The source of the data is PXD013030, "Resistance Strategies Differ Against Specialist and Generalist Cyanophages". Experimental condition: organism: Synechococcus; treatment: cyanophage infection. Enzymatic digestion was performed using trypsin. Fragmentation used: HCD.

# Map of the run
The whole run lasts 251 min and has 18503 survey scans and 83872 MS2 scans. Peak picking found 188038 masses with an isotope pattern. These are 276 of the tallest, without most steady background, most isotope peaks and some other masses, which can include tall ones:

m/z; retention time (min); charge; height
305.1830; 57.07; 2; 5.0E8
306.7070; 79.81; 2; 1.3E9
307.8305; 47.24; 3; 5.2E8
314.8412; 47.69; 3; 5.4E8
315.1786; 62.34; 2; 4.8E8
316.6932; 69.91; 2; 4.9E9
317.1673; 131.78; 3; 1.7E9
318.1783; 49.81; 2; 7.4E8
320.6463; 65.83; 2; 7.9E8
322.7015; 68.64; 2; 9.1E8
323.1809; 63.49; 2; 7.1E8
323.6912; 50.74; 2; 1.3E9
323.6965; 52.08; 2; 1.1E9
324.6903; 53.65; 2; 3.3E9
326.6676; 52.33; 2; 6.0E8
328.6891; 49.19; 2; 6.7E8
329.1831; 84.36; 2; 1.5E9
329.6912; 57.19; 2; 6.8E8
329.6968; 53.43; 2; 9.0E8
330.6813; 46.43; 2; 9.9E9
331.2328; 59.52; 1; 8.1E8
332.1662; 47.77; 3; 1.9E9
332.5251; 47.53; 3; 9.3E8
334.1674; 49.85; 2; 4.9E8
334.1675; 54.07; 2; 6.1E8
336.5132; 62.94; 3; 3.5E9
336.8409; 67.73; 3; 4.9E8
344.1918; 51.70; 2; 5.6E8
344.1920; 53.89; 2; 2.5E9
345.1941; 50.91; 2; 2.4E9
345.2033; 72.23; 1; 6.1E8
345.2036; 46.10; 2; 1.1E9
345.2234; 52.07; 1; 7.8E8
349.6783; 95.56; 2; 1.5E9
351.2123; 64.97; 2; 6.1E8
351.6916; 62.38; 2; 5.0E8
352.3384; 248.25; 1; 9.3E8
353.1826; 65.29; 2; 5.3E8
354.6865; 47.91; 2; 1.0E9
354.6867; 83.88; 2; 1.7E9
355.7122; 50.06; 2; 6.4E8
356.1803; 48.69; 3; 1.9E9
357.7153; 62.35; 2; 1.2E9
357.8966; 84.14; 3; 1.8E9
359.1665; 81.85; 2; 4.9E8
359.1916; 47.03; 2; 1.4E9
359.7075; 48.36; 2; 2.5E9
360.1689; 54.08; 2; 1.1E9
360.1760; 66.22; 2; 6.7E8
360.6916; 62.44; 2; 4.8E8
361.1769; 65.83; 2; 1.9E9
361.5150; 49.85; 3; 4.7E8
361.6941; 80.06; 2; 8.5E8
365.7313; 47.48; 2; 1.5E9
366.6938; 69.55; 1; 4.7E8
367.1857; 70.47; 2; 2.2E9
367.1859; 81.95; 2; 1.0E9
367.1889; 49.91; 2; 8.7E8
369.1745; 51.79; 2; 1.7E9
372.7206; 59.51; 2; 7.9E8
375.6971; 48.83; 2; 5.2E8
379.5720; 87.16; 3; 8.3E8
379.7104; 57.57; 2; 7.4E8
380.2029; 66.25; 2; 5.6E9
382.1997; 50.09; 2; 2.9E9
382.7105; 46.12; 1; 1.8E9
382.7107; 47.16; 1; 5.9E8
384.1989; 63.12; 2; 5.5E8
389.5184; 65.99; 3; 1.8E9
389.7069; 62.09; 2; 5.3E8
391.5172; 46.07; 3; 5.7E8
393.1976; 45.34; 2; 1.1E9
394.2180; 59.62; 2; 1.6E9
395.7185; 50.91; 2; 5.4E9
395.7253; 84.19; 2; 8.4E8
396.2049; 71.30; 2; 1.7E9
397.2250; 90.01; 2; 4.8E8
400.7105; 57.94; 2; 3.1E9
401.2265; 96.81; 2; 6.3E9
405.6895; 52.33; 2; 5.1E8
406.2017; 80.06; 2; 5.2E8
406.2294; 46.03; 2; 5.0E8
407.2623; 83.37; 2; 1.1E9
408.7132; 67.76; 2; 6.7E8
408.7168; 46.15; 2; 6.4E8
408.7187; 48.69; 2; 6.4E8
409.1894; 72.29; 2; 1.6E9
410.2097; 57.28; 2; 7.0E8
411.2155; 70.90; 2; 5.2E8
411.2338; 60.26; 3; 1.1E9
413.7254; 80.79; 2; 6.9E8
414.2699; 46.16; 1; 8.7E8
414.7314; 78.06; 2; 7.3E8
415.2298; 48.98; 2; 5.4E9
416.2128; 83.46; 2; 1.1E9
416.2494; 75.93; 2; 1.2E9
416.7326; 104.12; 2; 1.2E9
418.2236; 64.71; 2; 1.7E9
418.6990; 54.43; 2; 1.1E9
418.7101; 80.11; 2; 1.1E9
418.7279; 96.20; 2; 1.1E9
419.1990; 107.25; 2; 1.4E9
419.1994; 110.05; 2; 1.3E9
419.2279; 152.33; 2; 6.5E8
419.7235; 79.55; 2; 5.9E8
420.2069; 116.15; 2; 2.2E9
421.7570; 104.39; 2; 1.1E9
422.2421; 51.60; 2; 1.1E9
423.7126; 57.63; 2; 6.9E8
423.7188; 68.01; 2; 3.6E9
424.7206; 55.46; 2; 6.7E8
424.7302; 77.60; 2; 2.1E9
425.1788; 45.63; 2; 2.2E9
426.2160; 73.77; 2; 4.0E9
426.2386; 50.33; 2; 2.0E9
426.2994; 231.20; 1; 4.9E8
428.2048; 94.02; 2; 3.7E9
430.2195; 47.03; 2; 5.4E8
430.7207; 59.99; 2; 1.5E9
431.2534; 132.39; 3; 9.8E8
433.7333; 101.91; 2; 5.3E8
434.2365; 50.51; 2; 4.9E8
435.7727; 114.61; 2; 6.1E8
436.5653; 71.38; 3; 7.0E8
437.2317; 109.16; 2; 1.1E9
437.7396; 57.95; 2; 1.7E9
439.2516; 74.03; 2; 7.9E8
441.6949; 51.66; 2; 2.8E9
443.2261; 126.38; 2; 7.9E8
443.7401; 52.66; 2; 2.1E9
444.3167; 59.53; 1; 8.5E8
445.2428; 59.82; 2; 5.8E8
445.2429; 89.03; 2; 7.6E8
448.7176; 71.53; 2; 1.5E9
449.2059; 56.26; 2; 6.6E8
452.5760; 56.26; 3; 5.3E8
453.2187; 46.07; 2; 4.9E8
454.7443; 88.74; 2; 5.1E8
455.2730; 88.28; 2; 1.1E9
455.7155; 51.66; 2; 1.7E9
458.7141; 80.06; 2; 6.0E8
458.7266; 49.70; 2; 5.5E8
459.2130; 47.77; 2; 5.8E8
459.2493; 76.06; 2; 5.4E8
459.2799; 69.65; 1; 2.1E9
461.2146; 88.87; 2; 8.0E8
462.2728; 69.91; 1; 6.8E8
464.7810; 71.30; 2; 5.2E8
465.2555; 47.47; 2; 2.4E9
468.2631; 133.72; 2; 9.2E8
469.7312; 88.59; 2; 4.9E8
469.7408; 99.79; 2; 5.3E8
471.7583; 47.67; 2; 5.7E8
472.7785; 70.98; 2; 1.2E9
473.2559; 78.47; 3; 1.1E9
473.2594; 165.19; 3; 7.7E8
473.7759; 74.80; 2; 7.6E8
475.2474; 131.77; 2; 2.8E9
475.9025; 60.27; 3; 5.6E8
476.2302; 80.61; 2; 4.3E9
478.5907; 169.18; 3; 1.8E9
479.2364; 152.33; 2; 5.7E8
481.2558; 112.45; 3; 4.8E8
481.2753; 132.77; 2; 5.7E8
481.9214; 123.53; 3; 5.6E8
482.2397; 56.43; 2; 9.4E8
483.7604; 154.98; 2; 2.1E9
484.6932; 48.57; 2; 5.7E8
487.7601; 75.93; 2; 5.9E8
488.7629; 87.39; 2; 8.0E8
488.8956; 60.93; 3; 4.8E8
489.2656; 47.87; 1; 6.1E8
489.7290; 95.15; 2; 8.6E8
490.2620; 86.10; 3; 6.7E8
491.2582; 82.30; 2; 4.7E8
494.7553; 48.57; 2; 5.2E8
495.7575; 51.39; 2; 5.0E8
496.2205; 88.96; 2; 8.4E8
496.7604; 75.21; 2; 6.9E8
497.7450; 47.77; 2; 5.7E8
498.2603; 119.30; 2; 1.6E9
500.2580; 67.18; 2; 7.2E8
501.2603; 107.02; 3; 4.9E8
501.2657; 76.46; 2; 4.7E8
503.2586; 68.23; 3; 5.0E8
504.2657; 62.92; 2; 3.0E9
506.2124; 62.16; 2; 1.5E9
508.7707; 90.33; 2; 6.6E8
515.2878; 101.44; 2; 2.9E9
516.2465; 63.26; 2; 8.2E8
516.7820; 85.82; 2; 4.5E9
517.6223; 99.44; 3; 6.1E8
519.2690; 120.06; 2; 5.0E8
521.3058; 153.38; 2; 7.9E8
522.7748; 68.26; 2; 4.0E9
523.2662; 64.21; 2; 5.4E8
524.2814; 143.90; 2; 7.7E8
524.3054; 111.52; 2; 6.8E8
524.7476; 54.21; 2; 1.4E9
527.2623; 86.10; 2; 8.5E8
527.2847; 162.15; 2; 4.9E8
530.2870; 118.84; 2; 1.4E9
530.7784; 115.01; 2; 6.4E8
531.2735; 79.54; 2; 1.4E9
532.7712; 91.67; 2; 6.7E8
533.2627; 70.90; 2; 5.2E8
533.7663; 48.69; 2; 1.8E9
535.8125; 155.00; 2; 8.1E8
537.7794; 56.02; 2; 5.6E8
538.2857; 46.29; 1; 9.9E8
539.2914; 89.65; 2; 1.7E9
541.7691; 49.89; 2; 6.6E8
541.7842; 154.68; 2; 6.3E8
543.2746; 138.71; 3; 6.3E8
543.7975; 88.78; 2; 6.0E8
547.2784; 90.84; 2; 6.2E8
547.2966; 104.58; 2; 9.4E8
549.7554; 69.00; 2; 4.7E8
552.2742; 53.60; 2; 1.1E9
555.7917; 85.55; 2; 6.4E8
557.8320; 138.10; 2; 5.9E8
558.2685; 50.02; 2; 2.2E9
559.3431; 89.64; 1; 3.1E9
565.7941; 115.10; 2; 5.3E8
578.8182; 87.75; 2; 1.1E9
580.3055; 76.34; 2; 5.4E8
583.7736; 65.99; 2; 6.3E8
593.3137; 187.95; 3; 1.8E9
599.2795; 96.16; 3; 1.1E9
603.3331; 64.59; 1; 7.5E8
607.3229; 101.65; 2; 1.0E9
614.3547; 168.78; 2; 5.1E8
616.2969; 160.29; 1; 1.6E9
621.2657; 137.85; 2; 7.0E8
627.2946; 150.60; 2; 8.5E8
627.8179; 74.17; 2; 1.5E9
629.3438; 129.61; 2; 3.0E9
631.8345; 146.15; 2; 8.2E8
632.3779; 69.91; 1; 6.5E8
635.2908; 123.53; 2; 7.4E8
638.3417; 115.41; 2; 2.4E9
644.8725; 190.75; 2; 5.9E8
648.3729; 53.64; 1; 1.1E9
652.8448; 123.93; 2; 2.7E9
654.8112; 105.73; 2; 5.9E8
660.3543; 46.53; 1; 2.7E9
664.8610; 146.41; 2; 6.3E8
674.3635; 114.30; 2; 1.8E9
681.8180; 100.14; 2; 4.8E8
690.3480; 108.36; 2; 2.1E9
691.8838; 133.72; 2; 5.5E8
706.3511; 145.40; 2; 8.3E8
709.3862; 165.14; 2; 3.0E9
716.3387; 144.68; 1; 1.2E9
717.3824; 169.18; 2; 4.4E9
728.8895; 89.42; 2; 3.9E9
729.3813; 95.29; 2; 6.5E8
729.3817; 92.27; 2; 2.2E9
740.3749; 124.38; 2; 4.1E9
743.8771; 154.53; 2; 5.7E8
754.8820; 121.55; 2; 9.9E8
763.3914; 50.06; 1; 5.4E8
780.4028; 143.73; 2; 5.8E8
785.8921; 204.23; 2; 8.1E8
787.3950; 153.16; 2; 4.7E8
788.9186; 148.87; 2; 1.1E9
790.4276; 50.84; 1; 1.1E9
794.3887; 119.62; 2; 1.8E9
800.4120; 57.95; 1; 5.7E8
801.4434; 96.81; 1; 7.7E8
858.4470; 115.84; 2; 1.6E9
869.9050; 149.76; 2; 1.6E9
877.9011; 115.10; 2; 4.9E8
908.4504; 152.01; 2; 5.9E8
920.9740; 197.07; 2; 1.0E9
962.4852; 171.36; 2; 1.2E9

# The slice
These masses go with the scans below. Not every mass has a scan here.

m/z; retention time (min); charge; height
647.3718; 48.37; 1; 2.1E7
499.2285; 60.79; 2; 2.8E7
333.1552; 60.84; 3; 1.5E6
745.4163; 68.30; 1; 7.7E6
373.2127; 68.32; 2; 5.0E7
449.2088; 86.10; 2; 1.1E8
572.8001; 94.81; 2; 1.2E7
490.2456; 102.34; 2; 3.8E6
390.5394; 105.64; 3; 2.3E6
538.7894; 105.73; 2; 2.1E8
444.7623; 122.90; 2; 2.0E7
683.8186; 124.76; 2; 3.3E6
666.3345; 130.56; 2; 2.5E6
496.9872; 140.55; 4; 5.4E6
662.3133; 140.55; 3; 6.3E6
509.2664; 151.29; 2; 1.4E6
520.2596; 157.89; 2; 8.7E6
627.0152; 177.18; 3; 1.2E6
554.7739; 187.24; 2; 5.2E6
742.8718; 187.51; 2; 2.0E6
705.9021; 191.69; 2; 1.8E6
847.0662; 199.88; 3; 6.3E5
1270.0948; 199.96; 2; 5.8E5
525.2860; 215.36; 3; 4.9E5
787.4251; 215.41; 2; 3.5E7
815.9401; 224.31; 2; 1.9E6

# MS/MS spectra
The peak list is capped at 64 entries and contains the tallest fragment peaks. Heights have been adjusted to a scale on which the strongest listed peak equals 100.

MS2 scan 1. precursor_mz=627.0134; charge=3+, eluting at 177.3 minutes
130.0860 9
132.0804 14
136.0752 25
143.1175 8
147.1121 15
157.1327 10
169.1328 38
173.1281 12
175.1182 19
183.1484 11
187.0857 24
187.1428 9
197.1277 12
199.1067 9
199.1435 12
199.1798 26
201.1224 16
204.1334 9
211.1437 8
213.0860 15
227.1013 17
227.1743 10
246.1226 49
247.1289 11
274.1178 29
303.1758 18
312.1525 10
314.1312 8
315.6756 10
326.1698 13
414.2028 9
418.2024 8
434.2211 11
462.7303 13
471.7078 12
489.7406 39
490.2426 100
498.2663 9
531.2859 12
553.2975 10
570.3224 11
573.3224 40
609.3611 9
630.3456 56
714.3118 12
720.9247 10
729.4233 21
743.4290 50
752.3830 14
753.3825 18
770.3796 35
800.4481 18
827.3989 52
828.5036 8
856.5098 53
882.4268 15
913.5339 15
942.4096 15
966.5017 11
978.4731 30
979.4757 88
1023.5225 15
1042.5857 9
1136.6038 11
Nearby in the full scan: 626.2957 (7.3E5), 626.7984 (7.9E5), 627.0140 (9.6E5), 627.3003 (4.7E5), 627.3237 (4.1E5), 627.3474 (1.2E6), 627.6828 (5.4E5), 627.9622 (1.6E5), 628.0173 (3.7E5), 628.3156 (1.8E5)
Top hit: ILDH[Carbamidomethyl]YQPVLGLPDTLK
P(correct): 25%
Alternative assignments: ILD[Carbamidomethyl]HYQPVLGLPDTLK 5%
Peak identities (top candidate): y_1+ = 147.1121 | y_5+ = 573.3224 | y_7+ = 743.4290 | y_8+ = 856.5098 | b_2+ = 227.1743 | b_6+ = 827.3989 | b_6++ = 414.2028 | b_7++ = 462.7303 | b_8+ = 1023.5225 | b_9+ = 1136.6038 | y_1-NH3+ = 130.0860 | a_2+ = 199.1798 | internal PDT = 314.1312 | internal LPD = 326.1698 | imm. Y = 136.0752

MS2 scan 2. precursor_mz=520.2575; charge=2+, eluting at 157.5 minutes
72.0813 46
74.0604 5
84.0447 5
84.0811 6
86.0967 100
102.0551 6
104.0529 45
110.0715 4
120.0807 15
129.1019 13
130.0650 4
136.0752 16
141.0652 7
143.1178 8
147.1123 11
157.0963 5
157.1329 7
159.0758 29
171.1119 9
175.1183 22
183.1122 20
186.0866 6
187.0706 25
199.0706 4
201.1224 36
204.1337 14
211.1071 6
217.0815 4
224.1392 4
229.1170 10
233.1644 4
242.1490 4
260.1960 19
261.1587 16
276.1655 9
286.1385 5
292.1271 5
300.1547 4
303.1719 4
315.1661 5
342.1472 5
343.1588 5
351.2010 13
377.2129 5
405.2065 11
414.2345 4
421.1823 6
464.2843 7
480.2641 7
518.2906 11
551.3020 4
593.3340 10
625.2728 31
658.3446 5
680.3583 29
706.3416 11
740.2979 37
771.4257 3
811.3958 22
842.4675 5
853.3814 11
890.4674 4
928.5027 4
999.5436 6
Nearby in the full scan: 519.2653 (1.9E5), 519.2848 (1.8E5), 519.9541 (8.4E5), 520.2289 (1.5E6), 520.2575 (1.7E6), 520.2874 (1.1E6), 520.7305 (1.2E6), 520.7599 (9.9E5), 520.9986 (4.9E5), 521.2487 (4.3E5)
Top hit: EVMSELFGK
P(correct): 99%
Peak identities: y_1+ = 147.1123 | y_2+ = 204.1337 | y_3+ = 351.2010 | y_4+ = 464.2843 | y_6+ = 680.3583 | y_7+ = 811.3958 | b_2+ = 229.1170 | y_1-H2O+ = 129.1019 | b_2-H2O+ = 211.1071 | b_3-H2O+ = 342.1472 | a_1+ = 102.0551 | a_2+ = 201.1224 | internal SE-H2O = 199.0706 | internal SE = 217.0815 | internal LF-CO = 233.1644 | internal LF = 261.1587 | imm. V = 72.0813 | imm. E-H2O = 84.0447 | imm. K-NH3 = 84.0811 | imm. L/I = 86.0967 | imm. M = 104.0529 | imm. F = 120.0807
Apparently also in the isolation window: DALDGFMDR (2+, m/z 520.23): y_1+ = 175.1183 | b_2+ = 187.0706 | b_3+ = 300.1547 | y_3+ = 421.1823 | y_5+ = 625.2728 | y_6+ = 740.2979 | y_7+ = 853.3814

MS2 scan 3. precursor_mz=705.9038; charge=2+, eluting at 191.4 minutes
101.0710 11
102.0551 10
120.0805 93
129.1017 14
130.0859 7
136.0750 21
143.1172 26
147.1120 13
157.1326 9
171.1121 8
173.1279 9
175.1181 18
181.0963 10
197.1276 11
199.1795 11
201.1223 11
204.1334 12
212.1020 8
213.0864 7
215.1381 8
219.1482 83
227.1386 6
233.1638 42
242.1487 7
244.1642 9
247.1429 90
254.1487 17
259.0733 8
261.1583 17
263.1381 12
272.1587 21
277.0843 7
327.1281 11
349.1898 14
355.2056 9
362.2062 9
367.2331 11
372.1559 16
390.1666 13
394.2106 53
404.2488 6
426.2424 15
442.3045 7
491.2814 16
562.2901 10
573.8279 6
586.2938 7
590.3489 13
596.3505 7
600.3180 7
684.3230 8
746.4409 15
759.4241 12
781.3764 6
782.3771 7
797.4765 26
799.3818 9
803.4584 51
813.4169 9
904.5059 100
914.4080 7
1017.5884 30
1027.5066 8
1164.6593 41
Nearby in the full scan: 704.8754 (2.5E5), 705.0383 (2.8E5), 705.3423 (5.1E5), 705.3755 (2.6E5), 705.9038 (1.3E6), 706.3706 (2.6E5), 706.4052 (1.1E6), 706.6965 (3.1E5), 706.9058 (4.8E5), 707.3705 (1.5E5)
Top hit: FVFITGGVVSSIGK
P(correct): 99%
Peak identities: y_1+ = 147.1120 | y_2+ = 204.1334 | y_4+ = 404.2488 | y_5+ = 491.2814 | y_6+ = 590.3489 | y_8+ = 746.4409 | y_9+ = 803.4584 | y_10+ = 904.5059 | y_11+ = 1017.5884 | y_12+ = 1164.6593 | b_2+ = 247.1429 | b_3+ = 394.2106 | y_1-H2O+ = 129.1017 | y_1-NH3+ = 130.0859 | y_12-H2O++ = 573.8279 | a_2+ = 219.1482 | internal IG-CO = 143.1172 | internal IG = 171.1121 | internal SI-CO = 173.1279 | internal IT-H2O = 197.1276 | internal SI = 201.1223 | internal IT = 215.1381 | internal FI-CO = 233.1638 | internal ITG-H2O = 254.1487 | internal FI = 261.1583 | internal ITG = 272.1587 | internal FIT = 362.2062 | imm. F = 120.0805

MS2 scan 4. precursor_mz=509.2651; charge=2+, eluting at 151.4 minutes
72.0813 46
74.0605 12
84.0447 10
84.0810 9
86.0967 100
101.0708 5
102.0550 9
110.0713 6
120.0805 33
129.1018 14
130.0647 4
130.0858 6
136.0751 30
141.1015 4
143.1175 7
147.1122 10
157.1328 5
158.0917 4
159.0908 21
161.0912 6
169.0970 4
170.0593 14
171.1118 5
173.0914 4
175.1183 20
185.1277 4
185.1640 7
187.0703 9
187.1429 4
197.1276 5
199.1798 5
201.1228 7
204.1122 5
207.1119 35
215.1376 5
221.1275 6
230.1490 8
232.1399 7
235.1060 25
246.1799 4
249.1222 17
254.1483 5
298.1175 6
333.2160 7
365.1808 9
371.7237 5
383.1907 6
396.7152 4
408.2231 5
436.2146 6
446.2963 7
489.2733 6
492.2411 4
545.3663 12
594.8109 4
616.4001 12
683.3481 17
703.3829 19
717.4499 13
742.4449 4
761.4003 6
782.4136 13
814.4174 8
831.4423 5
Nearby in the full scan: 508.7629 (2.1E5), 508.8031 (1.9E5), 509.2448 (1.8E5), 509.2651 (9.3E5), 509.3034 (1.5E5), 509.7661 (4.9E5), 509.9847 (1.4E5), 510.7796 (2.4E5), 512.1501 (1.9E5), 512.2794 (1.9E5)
Top hit: WQTWLQR
P(correct): 98%
Peak identities: y_1+ = 175.1183 | y_5+ = 703.3829 | y_6+ = 831.4423 | y_1-NH3+ = 158.0917 | y_6-NH3+ = 814.4174 | b_2-NH3+ = 298.1175 | imm. T = 74.0605 | imm. Q-NH3 = 84.0447 | imm. L/I = 86.0967 | imm. Q = 101.0708 | imm. W = 159.0908
Apparently also in the isolation window: EGLTAVLSVK (2+, m/z 508.80): y_1+ = 147.1122 | b_2+ = 187.0703 | y_2+ = 246.1799 | y_3+ = 333.2160 | y_4+ = 446.2963 | y_5+ = 545.3663 | y_6+ = 616.4001 | y_7+ = 717.4499

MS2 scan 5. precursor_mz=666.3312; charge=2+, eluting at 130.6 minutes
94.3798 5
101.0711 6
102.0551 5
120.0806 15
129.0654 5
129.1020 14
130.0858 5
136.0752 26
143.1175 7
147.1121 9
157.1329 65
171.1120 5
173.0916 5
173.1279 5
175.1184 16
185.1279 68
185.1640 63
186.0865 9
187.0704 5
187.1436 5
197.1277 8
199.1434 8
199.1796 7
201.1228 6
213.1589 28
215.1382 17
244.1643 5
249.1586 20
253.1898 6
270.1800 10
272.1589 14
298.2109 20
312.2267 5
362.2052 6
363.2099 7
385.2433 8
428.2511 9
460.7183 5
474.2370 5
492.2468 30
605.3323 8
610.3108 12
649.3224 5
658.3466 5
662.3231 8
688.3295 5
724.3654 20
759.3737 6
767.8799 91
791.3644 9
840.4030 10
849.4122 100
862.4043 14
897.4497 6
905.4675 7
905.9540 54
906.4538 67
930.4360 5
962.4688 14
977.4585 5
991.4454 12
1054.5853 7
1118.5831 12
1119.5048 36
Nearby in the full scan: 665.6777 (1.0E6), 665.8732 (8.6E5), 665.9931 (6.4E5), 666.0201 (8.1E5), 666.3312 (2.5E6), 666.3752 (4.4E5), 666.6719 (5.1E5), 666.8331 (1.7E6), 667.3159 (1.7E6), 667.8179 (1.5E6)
Top hit: VLGAEAEQMVER
P(correct): 99%
Peak identities: y_1+ = 175.1184 | y_5+ = 662.3231 | y_6+ = 791.3644 | y_7+ = 862.4043 | y_8+ = 991.4454 | y_10+ = 1119.5048 | b_2+ = 213.1589 | b_3+ = 270.1800 | a_2+ = 185.1640 | imm. Q = 101.0711 | imm. E = 102.0551

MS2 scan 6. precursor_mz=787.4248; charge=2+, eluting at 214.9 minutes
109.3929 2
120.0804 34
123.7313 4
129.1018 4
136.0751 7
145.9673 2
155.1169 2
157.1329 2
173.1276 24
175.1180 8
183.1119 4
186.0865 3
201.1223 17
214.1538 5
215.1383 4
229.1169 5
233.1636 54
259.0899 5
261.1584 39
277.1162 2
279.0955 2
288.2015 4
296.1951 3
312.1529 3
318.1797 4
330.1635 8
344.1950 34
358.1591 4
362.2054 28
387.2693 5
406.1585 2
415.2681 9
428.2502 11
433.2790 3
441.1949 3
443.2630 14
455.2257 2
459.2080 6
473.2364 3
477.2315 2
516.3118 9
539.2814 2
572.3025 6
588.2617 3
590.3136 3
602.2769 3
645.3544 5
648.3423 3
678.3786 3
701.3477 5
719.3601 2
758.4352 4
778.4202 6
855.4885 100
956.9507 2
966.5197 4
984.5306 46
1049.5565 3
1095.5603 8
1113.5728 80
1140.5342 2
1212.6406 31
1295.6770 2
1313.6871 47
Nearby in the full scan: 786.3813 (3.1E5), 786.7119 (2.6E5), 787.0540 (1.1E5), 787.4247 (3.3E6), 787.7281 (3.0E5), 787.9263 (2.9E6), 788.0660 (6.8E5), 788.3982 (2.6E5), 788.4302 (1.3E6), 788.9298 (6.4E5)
Top hit: FLTVEEPLEEVLR
P(correct): 99%
Peak identities: y_1+ = 175.1180 | y_2+ = 288.2015 | y_3+ = 387.2693 | y_4+ = 516.3118 | y_5+ = 645.3544 | y_6+ = 758.4352 | y_7+ = 855.4885 | y_7++ = 428.2502 | y_8+ = 984.5306 | y_9+ = 1113.5728 | y_10+ = 1212.6406 | y_11+ = 1313.6871 | b_2+ = 261.1584 | b_3+ = 362.2054 | b_5+ = 590.3136 | b_6+ = 719.3601 | y_8-H2O+ = 966.5197 | y_9-H2O+ = 1095.5603 | y_11-H2O+ = 1295.6770 | y_11-H2O++ = 648.3423 | b_3-H2O+ = 344.1950 | b_4-H2O+ = 443.2630 | b_5-H2O+ = 572.3025 | b_6-H2O+ = 701.3477 | a_2+ = 233.1636 | precursor-H2O++ = 778.4202 | internal TV-CO = 173.1276 | internal TV-H2O = 183.1119 | internal TV = 201.1223 | internal LT = 215.1383 | internal VE = 229.1169 | internal EE = 259.0899 | internal TVE-H2O = 312.1529 | internal TVE = 330.1635 | internal VEE = 358.1591 | internal TVEE = 459.2080 | imm. F = 120.0804

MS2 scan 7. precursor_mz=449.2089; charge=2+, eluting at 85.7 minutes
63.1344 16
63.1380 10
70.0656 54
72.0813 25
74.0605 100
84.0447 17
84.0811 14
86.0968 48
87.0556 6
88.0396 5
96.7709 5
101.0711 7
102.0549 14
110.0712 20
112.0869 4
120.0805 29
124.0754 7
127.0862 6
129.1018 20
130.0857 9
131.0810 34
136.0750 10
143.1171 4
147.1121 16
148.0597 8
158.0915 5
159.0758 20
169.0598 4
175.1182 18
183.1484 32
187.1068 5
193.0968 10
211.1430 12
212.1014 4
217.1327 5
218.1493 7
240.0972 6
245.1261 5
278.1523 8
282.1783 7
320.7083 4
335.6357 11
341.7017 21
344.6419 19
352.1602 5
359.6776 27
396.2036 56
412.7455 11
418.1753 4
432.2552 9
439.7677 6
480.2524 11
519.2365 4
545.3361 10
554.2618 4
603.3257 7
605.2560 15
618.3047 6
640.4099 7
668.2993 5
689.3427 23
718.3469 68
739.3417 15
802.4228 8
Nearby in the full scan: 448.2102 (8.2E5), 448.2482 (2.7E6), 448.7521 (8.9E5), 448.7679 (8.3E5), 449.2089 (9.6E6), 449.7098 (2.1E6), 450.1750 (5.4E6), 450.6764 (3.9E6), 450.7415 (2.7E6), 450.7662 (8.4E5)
Top hit: SAANFEMK
P(correct): 90%
Peak identities: y_1+ = 147.1121 | y_2+ = 278.1523 | y_4+ = 554.2618 | y_5+ = 668.2993 | y_6+ = 739.3417 | b_2+ = 159.0758 | y_1-H2O+ = 129.1018 | y_1-NH3+ = 130.0857 | b_3-H2O+ = 212.1014 | a_2+ = 131.0810 | imm. E-H2O = 84.0447 | imm. K-NH3 = 84.0811 | imm. N = 87.0556 | imm. E = 102.0549 | imm. F = 120.0805

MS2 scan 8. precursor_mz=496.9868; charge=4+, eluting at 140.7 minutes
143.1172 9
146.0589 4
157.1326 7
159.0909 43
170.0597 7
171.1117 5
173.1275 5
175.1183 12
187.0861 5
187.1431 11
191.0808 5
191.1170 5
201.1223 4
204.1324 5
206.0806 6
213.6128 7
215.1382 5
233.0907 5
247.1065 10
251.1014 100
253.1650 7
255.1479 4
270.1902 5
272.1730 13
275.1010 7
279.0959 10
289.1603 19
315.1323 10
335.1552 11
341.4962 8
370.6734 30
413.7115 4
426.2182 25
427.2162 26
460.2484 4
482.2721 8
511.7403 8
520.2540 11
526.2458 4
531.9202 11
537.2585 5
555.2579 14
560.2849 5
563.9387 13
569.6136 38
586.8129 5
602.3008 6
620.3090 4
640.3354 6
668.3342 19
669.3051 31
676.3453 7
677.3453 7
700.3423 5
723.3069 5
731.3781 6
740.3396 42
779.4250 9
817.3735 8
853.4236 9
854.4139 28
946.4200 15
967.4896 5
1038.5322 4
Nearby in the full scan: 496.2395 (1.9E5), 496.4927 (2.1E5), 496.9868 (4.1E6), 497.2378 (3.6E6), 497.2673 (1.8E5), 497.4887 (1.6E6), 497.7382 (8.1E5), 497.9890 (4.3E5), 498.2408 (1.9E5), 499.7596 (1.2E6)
Top hit: DYLRPDGEWLANEHGGR
P(correct): 99%
Peak identities: y_1+ = 175.1183 | y_3+ = 289.1603 | y_4+ = 426.2182 | y_4++ = 213.6128 | y_5+ = 555.2579 | y_6+ = 669.3051 | y_6++ = 335.1552 | y_7+ = 740.3396 | y_7++ = 370.6734 | y_8+ = 853.4236 | y_8++ = 427.2162 | y_9++ = 520.2540 | y_14+++ = 531.9202 | y_15+++ = 569.6136 | b_2+ = 279.0959 | b_7+ = 817.3735 | b_8+ = 946.4200 | y_7-NH3+ = 723.3069 | y_9-NH3++ = 511.7403 | a_2+ = 251.1014 | internal LR = 270.1902 | internal LRPD = 482.2721 | imm. W = 159.0909

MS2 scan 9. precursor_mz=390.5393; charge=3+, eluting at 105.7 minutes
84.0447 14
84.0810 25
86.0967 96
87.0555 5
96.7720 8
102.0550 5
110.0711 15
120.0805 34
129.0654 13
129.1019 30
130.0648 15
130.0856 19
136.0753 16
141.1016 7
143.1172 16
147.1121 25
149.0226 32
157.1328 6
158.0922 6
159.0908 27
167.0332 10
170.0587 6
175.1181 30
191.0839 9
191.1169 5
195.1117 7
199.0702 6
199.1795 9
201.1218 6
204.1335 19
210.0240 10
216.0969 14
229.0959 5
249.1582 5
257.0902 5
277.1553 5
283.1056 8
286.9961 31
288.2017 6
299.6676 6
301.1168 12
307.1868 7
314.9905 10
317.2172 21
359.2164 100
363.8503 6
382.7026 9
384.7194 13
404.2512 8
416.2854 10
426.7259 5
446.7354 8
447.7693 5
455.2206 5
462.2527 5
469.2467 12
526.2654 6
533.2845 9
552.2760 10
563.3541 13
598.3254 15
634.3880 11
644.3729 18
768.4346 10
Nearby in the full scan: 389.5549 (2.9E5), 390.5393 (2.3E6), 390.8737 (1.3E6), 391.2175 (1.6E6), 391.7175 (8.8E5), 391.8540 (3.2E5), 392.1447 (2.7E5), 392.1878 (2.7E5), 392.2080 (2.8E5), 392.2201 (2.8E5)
Top hit: no confident match

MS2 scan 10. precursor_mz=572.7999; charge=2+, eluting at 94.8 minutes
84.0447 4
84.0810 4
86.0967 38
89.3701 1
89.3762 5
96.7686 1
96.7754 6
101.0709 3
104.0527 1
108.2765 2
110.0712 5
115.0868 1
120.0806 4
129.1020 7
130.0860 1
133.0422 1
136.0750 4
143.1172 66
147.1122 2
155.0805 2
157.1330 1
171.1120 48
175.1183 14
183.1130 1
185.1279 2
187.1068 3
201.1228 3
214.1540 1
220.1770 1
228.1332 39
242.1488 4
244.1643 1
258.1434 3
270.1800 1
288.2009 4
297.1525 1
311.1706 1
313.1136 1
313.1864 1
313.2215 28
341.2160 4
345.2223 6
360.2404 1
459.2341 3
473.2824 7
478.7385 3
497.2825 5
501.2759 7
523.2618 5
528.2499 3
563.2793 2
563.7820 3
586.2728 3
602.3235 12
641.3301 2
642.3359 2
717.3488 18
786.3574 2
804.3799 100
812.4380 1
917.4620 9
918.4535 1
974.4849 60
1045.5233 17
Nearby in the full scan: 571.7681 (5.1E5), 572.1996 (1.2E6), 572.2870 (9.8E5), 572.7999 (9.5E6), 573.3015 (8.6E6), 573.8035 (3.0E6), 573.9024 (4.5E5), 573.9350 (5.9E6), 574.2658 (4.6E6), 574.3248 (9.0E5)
Top hit: VAGISDEQGIR
P(correct): 99%
Peak identities: y_1+ = 175.1183 | y_2+ = 288.2009 | y_3+ = 345.2223 | y_4+ = 473.2824 | y_5+ = 602.3235 | y_6+ = 717.3488 | y_7+ = 804.3799 | y_8+ = 917.4620 | y_8++ = 459.2341 | y_9+ = 974.4849 | y_10+ = 1045.5233 | y_10++ = 523.2618 | b_2+ = 171.1120 | b_3+ = 228.1332 | b_4+ = 341.2160 | y_9-H2O++ = 478.7385 | a_2+ = 143.1172 | a_4+ = 313.2215 | internal IS-H2O = 183.1130 | internal IS = 201.1228 | internal AGI = 242.1488 | internal GIS = 258.1434 | imm. E-H2O = 84.0447 | imm. L/I = 86.0967 | imm. Q = 101.0709

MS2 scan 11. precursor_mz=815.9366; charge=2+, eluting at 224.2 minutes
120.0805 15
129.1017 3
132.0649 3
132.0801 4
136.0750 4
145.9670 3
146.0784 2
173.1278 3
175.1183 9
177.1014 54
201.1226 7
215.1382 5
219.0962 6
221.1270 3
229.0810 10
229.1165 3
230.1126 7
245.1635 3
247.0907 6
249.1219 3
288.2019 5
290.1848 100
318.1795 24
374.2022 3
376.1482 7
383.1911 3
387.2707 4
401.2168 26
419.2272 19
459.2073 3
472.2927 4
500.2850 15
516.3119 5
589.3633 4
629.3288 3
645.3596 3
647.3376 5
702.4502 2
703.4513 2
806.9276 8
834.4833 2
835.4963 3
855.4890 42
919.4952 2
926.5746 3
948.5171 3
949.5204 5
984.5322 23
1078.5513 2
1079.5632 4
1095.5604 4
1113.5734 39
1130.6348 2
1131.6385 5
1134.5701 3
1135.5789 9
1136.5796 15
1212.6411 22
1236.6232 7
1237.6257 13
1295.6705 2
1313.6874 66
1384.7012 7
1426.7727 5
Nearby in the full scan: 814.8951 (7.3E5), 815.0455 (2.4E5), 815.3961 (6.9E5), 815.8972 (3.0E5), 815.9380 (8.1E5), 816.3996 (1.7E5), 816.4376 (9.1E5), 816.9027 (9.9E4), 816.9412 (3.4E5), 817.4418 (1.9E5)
Relative to scan 6, the neutral mass is about 57.02 Da heavier. Recurring here: scan 6's y_3+, y_4+, y_5+, y_7+, y_8+, y_9+, y_10+ and y_11+. Shifted by that mass: that scan's b_2+ to 318.1795, b_3+ to 419.2272, b_5+ to 647.3376.
Top hit: [Carbamidomethyl]-FLTVEEPLEEVLR
P(correct): 80%
Peak identities: y_1+ = 175.1183 | y_2+ = 288.2019 | y_3+ = 387.2707 | y_4+ = 516.3119 | y_5+ = 645.3596 | y_7+ = 855.4890 | y_8+ = 984.5322 | y_9+ = 1113.5734 | y_10+ = 1212.6411 | y_11+ = 1313.6874 | y_12+ = 1426.7727 | b_2+ = 318.1795 | b_3+ = 419.2272 | b_5+ = 647.3376 | y_9-H2O+ = 1095.5604 | y_11-H2O+ = 1295.6705 | b_3-H2O+ = 401.2168 | b_4-H2O+ = 500.2850 | b_5-H2O+ = 629.3288 | a_1+ = 177.1014 | a_2+ = 290.1848 | precursor-H2O++ = 806.9276 | internal TV-CO = 173.1278 | internal TV = 201.1226 | internal LT = 215.1382 | internal VE = 229.1165 | internal TVEE = 459.2073 | imm. F = 120.0805

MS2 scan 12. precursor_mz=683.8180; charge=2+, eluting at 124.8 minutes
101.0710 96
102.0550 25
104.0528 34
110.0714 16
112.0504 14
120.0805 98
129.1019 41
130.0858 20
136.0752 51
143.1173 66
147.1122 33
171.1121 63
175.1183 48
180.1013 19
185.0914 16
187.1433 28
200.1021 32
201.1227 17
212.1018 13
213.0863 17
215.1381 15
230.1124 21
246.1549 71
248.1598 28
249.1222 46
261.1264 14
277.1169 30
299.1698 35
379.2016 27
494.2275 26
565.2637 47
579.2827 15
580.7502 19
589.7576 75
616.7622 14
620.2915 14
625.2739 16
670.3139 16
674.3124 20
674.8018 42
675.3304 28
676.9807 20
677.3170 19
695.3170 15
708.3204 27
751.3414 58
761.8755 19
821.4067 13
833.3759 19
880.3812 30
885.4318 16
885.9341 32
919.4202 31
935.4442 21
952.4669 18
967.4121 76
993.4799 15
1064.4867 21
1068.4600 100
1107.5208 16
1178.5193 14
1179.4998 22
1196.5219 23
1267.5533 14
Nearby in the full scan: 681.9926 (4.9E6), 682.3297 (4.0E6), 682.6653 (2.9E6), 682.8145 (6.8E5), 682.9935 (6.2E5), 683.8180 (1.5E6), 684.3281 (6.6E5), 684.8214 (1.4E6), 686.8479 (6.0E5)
Top hit: VAQTSEWADMTK
P(correct): 99%
Peak identities: y_1+ = 147.1122 | y_2+ = 248.1598 | y_3+ = 379.2016 | y_4+ = 494.2275 | y_5+ = 565.2637 | y_6+ = 751.3414 | y_7+ = 880.3812 | y_8+ = 967.4121 | y_9+ = 1068.4600 | y_10+ = 1196.5219 | y_11+ = 1267.5533 | b_2+ = 171.1121 | b_3+ = 299.1698 | y_1-H2O+ = 129.1019 | y_1-NH3+ = 130.0858 | y_10-H2O+ = 1178.5193 | y_10-NH3+ = 1179.4998 | y_10-H2O++ = 589.7576 | y_11-H2O++ = 625.2739 | a_2+ = 143.1173 | internal AQ = 200.1021 | internal QT-H2O = 212.1018 | internal QT = 230.1124 | imm. Q = 101.0710 | imm. E = 102.0550 | imm. M = 104.0528

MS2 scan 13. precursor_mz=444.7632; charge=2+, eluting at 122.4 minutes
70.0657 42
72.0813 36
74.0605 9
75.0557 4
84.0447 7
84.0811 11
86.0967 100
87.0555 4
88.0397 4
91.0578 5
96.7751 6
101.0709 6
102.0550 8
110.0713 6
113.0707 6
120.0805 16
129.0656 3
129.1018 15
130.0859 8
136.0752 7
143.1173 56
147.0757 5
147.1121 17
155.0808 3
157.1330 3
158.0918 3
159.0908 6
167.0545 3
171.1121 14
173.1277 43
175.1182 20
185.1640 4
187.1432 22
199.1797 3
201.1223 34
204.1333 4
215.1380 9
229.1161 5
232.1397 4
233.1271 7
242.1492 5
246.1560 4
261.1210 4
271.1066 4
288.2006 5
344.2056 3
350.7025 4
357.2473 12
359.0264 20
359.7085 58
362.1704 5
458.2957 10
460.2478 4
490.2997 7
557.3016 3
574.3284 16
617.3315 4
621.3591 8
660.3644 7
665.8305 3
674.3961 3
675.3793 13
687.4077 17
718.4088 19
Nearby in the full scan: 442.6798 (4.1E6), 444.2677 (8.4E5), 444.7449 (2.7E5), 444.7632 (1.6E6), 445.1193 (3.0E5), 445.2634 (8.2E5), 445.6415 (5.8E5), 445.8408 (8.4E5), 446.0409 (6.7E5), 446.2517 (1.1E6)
Top hit: GIPYTPIK
P(correct): 98%
Peak identities: y_1+ = 147.1121 | y_3+ = 357.2473 | y_4+ = 458.2957 | y_5+ = 621.3591 | y_6+ = 718.4088 | y_6++ = 359.7085 | b_2+ = 171.1121 | y_1-H2O+ = 129.1018 | y_1-NH3+ = 130.0859 | y_6-H2O++ = 350.7025 | a_2+ = 143.1173 | internal PY-CO = 233.1271 | internal PY = 261.1210 | internal PYT = 362.1704 | imm. P = 70.0657 | imm. T = 74.0605 | imm. K-NH3 = 84.0811 | imm. L/I = 86.0967 | imm. Y = 136.0752

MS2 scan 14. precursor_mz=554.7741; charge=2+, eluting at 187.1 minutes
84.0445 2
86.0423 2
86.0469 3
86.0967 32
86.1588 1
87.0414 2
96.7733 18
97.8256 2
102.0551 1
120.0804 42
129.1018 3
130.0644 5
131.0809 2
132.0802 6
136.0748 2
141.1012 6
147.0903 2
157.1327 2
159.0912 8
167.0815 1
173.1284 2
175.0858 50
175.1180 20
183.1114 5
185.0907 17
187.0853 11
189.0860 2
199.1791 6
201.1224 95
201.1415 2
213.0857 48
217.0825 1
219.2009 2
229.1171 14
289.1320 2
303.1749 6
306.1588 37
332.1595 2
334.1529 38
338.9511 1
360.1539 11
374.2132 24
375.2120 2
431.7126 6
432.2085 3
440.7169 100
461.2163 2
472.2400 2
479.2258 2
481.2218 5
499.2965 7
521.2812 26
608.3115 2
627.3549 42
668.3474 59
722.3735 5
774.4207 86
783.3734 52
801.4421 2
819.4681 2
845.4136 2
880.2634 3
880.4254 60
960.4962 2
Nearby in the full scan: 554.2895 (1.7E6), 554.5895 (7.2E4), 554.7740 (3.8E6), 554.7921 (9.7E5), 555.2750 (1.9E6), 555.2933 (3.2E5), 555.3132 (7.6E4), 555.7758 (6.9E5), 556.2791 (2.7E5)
Top hit: DLPDFFAQR
P(correct): 99%
Peak identities: y_1+ = 175.1180 | y_2+ = 303.1749 | y_3+ = 374.2132 | y_4+ = 521.2812 | y_5+ = 668.3474 | y_6+ = 783.3734 | y_7+ = 880.4254 | y_7++ = 440.7169 | b_2+ = 229.1171 | y_7-H2O++ = 431.7126 | y_7-NH3++ = 432.2085 | a_2+ = 201.1224 | internal PD-CO = 185.0907 | internal PD = 213.0857 | internal PDF = 360.1539 | imm. Q-NH3 = 84.0445 | imm. L/I = 86.0967 | imm. F = 120.0804
Apparently also in the isolation window: FWFAGPNLR (2+, m/z 554.29): b_2+ = 334.1529 | b_3+ = 481.2218 | y_4+ = 499.2965 | y_6+ = 627.3549 | y_7+ = 774.4207 | y_8+ = 960.4962

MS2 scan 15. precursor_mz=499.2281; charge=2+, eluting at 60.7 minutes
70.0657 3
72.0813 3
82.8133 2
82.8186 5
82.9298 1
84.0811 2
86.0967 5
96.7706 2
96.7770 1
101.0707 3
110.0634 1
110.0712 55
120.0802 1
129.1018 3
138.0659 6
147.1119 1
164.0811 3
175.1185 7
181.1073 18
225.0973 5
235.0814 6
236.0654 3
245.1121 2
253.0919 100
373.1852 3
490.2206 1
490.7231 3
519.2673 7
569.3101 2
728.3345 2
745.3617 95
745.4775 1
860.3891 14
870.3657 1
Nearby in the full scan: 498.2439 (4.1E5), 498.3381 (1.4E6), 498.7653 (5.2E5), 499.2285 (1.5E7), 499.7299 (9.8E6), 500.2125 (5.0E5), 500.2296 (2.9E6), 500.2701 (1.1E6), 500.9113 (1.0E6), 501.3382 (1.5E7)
Top hit: HDPEAC[Carbamidomethyl]LR
P(correct): 99%
Peak identities: y_1+ = 175.1185 | y_4+ = 519.2673 | y_6+ = 745.3617 | y_6++ = 373.1852 | y_7+ = 860.3891 | b_2+ = 253.0919 | y_6-NH3+ = 728.3345 | b_2-H2O+ = 235.0814 | a_2+ = 225.0973 | precursor-H2O++ = 490.2206 | imm. P = 70.0657 | imm. L/I = 86.0967 | imm. H = 110.0712

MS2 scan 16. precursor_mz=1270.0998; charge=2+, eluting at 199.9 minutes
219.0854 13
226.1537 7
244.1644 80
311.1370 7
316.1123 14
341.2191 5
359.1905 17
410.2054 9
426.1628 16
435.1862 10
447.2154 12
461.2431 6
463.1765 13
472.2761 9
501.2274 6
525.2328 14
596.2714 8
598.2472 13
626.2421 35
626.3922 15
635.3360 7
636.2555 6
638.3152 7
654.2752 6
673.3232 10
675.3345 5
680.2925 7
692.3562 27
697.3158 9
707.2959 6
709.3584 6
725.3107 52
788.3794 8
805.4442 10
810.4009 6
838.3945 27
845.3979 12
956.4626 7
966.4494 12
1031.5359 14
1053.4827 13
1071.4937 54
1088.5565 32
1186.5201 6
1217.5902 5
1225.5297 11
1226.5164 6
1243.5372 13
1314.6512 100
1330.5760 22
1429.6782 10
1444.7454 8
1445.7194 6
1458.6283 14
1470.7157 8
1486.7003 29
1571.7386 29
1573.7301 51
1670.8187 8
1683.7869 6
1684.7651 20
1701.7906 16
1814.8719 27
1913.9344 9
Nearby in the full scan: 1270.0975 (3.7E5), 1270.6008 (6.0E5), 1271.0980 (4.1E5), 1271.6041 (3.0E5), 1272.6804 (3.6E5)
Top hit: AEDFYVLQSGDPEGPELGYIDPK
P(correct): 99%
Peak identities: y_2+ = 244.1644 | y_3+ = 359.1905 | y_4+ = 472.2761 | y_5+ = 635.3360 | y_6+ = 692.3562 | y_7+ = 805.4442 | y_9+ = 1031.5359 | y_10+ = 1088.5565 | y_11+ = 1217.5902 | y_12+ = 1314.6512 | y_13+ = 1429.6782 | y_14+ = 1486.7003 | y_15+ = 1573.7301 | y_16+ = 1701.7906 | y_17+ = 1814.8719 | y_18+ = 1913.9344 | b_3+ = 316.1123 | b_4+ = 463.1765 | b_5+ = 626.2421 | b_6+ = 725.3107 | b_7+ = 838.3945 | b_8+ = 966.4494 | b_9+ = 1053.4827 | b_11+ = 1225.5297 | y_2-H2O+ = 226.1537 | y_6-NH3+ = 675.3345 | y_16-H2O+ = 1683.7869 | y_16-NH3+ = 1684.7651 | b_6-H2O+ = 707.2959 | a_4+ = 435.1862 | a_5+ = 598.2472 | a_6+ = 697.3158 | a_7+ = 810.4009 | internal FY = 311.1370 | internal VLQ = 341.2191 | internal FYV = 410.2054 | internal DFY = 426.1628 | internal DFYV = 525.2328

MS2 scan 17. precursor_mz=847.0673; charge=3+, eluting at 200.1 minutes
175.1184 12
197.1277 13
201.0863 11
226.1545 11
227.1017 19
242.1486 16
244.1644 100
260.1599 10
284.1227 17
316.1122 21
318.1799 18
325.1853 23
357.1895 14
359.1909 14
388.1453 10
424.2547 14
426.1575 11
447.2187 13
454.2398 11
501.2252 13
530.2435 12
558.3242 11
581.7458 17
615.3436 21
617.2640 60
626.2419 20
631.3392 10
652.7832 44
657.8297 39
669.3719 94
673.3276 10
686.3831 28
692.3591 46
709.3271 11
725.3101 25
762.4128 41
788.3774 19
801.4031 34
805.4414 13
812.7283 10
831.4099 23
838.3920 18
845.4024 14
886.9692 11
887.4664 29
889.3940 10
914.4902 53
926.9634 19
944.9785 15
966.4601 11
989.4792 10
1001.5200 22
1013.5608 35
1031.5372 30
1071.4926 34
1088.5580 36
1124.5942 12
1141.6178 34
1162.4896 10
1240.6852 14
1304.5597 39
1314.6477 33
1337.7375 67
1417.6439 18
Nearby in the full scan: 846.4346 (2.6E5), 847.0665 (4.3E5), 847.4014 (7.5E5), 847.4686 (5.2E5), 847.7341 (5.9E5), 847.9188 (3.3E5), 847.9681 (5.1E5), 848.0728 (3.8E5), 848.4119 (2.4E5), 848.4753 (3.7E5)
Same neutral mass as scan 16, at another charge and at about the same time. The peaks in common include that scan's b_8+, y_2+, y_3+, y_6+, y_7+, y_9+, y_10+ and y_12+.
Top hit: AEDFYVLQSGDPEGPELGYIDPK
P(correct): 99%
Peak identities: y_2+ = 244.1644 | y_3+ = 359.1909 | y_6+ = 692.3591 | y_7+ = 805.4414 | y_9+ = 1031.5372 | y_10+ = 1088.5580 | y_12+ = 1314.6477 | y_12++ = 657.8297 | b_2+ = 201.0863 | b_3+ = 316.1122 | b_5+ = 626.2419 | b_6+ = 725.3101 | b_7+ = 838.3920 | b_8+ = 966.4601 | y_2-H2O+ = 226.1545 | internal PEG = 284.1227 | internal QSGD = 388.1453

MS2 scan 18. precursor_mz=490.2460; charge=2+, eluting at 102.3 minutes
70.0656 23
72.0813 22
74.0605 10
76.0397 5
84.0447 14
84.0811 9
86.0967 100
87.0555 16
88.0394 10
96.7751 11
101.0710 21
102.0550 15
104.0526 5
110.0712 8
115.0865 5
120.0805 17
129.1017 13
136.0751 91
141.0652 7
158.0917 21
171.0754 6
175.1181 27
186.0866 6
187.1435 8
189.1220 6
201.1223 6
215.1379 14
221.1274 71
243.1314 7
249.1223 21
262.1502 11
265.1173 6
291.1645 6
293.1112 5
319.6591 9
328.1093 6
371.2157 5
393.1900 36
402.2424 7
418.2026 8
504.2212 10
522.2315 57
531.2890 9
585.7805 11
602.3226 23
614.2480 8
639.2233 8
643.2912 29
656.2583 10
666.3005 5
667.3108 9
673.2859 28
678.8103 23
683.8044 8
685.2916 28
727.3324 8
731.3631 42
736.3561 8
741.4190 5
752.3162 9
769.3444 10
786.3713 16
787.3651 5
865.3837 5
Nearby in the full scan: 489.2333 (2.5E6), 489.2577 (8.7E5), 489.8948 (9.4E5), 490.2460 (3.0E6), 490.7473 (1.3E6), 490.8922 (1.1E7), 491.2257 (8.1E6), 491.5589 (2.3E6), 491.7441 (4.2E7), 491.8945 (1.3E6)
Top hit: TFEALQDR
P(correct): 99%
Peak identities: y_1+ = 175.1181 | y_3+ = 418.2026 | y_4+ = 531.2890 | y_5+ = 602.3226 | y_6+ = 731.3631 | b_2+ = 249.1223 | y_1-NH3+ = 158.0917 | b_7-H2O+ = 787.3651 | a_1+ = 74.0605 | a_2+ = 221.1274 | imm. E-H2O = 84.0447 | imm. L/I = 86.0967 | imm. D = 88.0394 | imm. Q = 101.0710 | imm. E = 102.0550 | imm. F = 120.0805

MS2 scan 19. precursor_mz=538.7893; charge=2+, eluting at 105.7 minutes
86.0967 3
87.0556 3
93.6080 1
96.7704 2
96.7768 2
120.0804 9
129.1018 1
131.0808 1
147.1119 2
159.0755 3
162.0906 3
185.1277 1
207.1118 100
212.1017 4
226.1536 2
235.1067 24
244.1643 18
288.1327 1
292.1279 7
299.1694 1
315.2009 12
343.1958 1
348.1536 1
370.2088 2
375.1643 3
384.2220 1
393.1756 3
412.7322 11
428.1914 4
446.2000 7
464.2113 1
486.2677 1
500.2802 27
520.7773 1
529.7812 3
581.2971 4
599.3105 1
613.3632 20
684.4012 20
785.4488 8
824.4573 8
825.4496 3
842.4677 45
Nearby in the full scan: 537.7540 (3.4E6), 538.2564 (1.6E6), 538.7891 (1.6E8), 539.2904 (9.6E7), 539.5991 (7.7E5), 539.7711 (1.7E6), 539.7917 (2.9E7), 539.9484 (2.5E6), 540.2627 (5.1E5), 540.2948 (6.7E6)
Top hit: FSGTE[Carbamidomethyl]PLLR
P(correct): 35%
Peak identities: y_5+ = 684.4012 | y_6+ = 785.4488 | y_7+ = 842.4677 | b_2+ = 235.1067 | b_3+ = 292.1279 | b_4+ = 393.1756 | y_6-H2O++ = 384.2220 | y_7-H2O+ = 824.4573 | y_7-NH3+ = 825.4496 | y_7-H2O++ = 412.7322 | b_4-H2O+ = 375.1643 | a_2+ = 207.1118 | precursor-H2O++ = 529.7812 | internal GT-CO = 131.0808 | internal GT = 159.0755 | imm. L/I = 86.0967 | imm. F = 120.0804

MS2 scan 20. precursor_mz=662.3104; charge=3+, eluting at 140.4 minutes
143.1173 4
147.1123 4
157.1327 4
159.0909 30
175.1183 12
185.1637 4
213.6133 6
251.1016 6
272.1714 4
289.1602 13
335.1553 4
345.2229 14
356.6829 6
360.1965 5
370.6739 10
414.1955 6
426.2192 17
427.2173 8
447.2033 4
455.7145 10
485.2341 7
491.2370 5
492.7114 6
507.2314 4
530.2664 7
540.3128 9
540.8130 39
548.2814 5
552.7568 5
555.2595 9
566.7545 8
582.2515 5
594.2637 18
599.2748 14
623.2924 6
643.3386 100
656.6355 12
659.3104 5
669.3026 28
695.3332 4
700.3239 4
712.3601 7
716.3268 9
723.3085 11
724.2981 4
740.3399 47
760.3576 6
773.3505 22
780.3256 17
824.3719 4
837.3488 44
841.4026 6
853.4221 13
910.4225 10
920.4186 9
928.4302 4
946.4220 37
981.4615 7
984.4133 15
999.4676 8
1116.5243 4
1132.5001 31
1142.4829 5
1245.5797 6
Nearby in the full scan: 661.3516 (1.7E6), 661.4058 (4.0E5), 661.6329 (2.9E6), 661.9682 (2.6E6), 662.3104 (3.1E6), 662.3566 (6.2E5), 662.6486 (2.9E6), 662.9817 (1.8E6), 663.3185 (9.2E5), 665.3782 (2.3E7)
The same neutral mass as scan 8, in a different charge state and at about the same time. Shared peaks include that scan's y_4++, y_5+, y_6+, y_6++, y_7+, y_7++, y_8+ and y_8++.
Top hit: DYLRPDGEWLANEHGGR
P(correct): 99%
Peak identities: y_1+ = 175.1183 | y_3+ = 289.1602 | y_4+ = 426.2192 | y_4++ = 213.6133 | y_5+ = 555.2595 | y_6+ = 669.3026 | y_6++ = 335.1553 | y_7+ = 740.3399 | y_7++ = 370.6739 | y_8+ = 853.4221 | y_8++ = 427.2173 | b_4+ = 548.2814 | b_6+ = 760.3576 | b_8+ = 946.4220 | b_9+ = 1132.5001 | b_9++ = 566.7545 | b_10+ = 1245.5797 | b_10++ = 623.2924 | y_7-NH3+ = 723.3085 | b_4-H2O+ = 530.2664 | a_2+ = 251.1016 | precursor-NH3+++ = 656.6355 | imm. W = 159.0909

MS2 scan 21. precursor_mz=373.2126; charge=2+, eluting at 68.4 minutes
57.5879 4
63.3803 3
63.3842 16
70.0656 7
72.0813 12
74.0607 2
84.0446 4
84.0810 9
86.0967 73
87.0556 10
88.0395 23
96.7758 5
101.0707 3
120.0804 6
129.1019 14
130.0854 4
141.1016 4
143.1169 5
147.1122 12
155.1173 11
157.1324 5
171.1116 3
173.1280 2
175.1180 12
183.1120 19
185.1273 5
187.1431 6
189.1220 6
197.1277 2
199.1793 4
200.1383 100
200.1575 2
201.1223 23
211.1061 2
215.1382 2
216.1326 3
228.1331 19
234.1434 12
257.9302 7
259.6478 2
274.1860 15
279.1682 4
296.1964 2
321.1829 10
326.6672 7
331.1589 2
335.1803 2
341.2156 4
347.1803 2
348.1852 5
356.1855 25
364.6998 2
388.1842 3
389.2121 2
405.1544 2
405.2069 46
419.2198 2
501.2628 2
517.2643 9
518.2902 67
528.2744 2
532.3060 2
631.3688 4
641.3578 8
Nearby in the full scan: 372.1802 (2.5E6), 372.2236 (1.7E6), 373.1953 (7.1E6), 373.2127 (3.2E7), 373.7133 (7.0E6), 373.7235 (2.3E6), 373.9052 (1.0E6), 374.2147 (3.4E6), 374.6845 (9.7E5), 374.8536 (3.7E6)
Top hit: NLLGNSK
P(correct): 99%
Peak identities: y_1+ = 147.1122 | y_2+ = 234.1434 | y_3+ = 348.1852 | y_4+ = 405.2069 | y_5+ = 518.2902 | y_5++ = 259.6478 | y_6+ = 631.3688 | b_2+ = 228.1331 | b_3+ = 341.2156 | y_1-H2O+ = 129.1019 | y_1-NH3+ = 130.0854 | y_2-H2O+ = 216.1326 | y_3-NH3+ = 331.1589 | y_4-NH3+ = 388.1842 | y_5-NH3+ = 501.2628 | b_2-NH3+ = 211.1061 | a_1+ = 87.0556 | a_2+ = 200.1383 | precursor-NH3++ = 364.6998 | internal LG-CO = 143.1169 | internal LG = 171.1116 | imm. K-NH3 = 84.0810 | imm. L/I = 86.0967

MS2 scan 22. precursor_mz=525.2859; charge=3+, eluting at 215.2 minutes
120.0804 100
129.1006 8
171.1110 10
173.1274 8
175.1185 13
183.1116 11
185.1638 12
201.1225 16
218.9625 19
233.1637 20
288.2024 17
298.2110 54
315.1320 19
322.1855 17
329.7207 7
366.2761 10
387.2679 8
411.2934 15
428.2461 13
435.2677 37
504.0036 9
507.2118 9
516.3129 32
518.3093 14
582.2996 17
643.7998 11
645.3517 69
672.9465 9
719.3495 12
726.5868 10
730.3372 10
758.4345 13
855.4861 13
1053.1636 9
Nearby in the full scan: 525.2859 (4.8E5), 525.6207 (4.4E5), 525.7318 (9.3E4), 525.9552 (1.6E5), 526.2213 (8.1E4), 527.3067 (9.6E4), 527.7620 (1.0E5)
Same neutral mass as scan 6, in a different charge state and at about the same time. The peaks in common include that scan's y_1+, y_2+, y_3+, y_4+, y_5+, y_6+, y_7+ and y_7++.
Top hit: FLTVEEPLEEVLR
P(correct): 99%
Peak identities: y_1+ = 175.1185 | y_2+ = 288.2024 | y_3+ = 387.2679 | y_4+ = 516.3129 | y_5+ = 645.3517 | y_6+ = 758.4345 | y_7+ = 855.4861 | y_7++ = 428.2461 | b_6+ = 719.3495 | a_2+ = 233.1637 | internal TV-CO = 173.1274 | internal TV-H2O = 183.1116 | internal TV = 201.1225 | imm. F = 120.0804

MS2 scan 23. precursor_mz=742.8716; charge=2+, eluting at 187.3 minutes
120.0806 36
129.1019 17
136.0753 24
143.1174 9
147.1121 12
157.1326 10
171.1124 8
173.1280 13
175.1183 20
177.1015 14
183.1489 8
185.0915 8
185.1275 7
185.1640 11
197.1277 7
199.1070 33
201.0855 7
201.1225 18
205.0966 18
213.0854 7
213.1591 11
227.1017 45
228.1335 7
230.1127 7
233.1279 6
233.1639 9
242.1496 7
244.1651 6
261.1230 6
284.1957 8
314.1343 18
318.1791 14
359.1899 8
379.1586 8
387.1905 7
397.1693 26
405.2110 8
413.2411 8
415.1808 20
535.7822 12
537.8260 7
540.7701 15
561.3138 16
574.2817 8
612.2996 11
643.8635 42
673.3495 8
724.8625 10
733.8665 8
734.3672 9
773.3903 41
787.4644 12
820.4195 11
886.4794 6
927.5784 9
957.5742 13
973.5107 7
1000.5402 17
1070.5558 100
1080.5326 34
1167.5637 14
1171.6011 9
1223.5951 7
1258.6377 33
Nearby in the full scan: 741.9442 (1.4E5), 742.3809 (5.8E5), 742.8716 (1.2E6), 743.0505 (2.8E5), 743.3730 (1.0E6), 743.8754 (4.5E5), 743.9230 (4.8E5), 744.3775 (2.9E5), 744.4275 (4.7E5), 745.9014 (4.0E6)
Top hit: PESTPSLPDWLSR
P(correct): 99%
Peak identities: y_1+ = 175.1183 | y_4+ = 561.3138 | y_6+ = 773.3903 | y_7+ = 886.4794 | y_8+ = 973.5107 | y_9+ = 1070.5558 | y_9++ = 535.7822 | y_10+ = 1171.6011 | y_11+ = 1258.6377 | b_2+ = 227.1017 | b_3+ = 314.1343 | b_4+ = 415.1808 | b_11+ = 1223.5951 | b_4-H2O+ = 397.1693 | a_2+ = 199.1070 | precursor-H2O++ = 733.8665 | precursor-NH3++ = 734.3672 | internal SL-CO = 173.1280 | internal PS = 185.0915 | internal SL = 201.1225 | internal PD = 213.0854

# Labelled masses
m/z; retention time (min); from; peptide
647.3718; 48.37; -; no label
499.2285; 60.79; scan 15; HDPEAC[Carbamidomethyl]LR
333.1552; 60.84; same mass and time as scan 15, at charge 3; HDPEAC[Carbamidomethyl]LR
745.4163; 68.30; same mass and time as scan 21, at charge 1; NLLGNSK
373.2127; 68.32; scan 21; NLLGNSK
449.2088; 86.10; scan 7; SAANFEMK
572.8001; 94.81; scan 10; VAGISDEQGIR
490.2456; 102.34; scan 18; TFEALQDR
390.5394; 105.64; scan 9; no label
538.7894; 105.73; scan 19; FSGTE[Carbamidomethyl]PLLR (only a guess)
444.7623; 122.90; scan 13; GIPYTPIK
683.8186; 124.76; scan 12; VAQTSEWADMTK
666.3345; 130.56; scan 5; VLGAEAEQMVER
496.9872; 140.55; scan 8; DYLRPDGEWLANEHGGR
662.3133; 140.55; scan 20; DYLRPDGEWLANEHGGR
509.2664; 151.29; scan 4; WQTWLQR
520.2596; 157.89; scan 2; EVMSELFGK
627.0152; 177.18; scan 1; ILDH[Carbamidomethyl]YQPVLGLPDTLK (only a guess)
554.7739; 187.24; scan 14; DLPDFFAQR
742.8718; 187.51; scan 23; PESTPSLPDWLSR
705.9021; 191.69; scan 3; FVFITGGVVSSIGK
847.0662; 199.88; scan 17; AEDFYVLQSGDPEGPELGYIDPK
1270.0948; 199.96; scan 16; AEDFYVLQSGDPEGPELGYIDPK
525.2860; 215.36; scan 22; FLTVEEPLEEVLR
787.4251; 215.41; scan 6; FLTVEEPLEEVLR
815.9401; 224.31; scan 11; [Carbamidomethyl]-FLTVEEPLEEVLR (uncertain)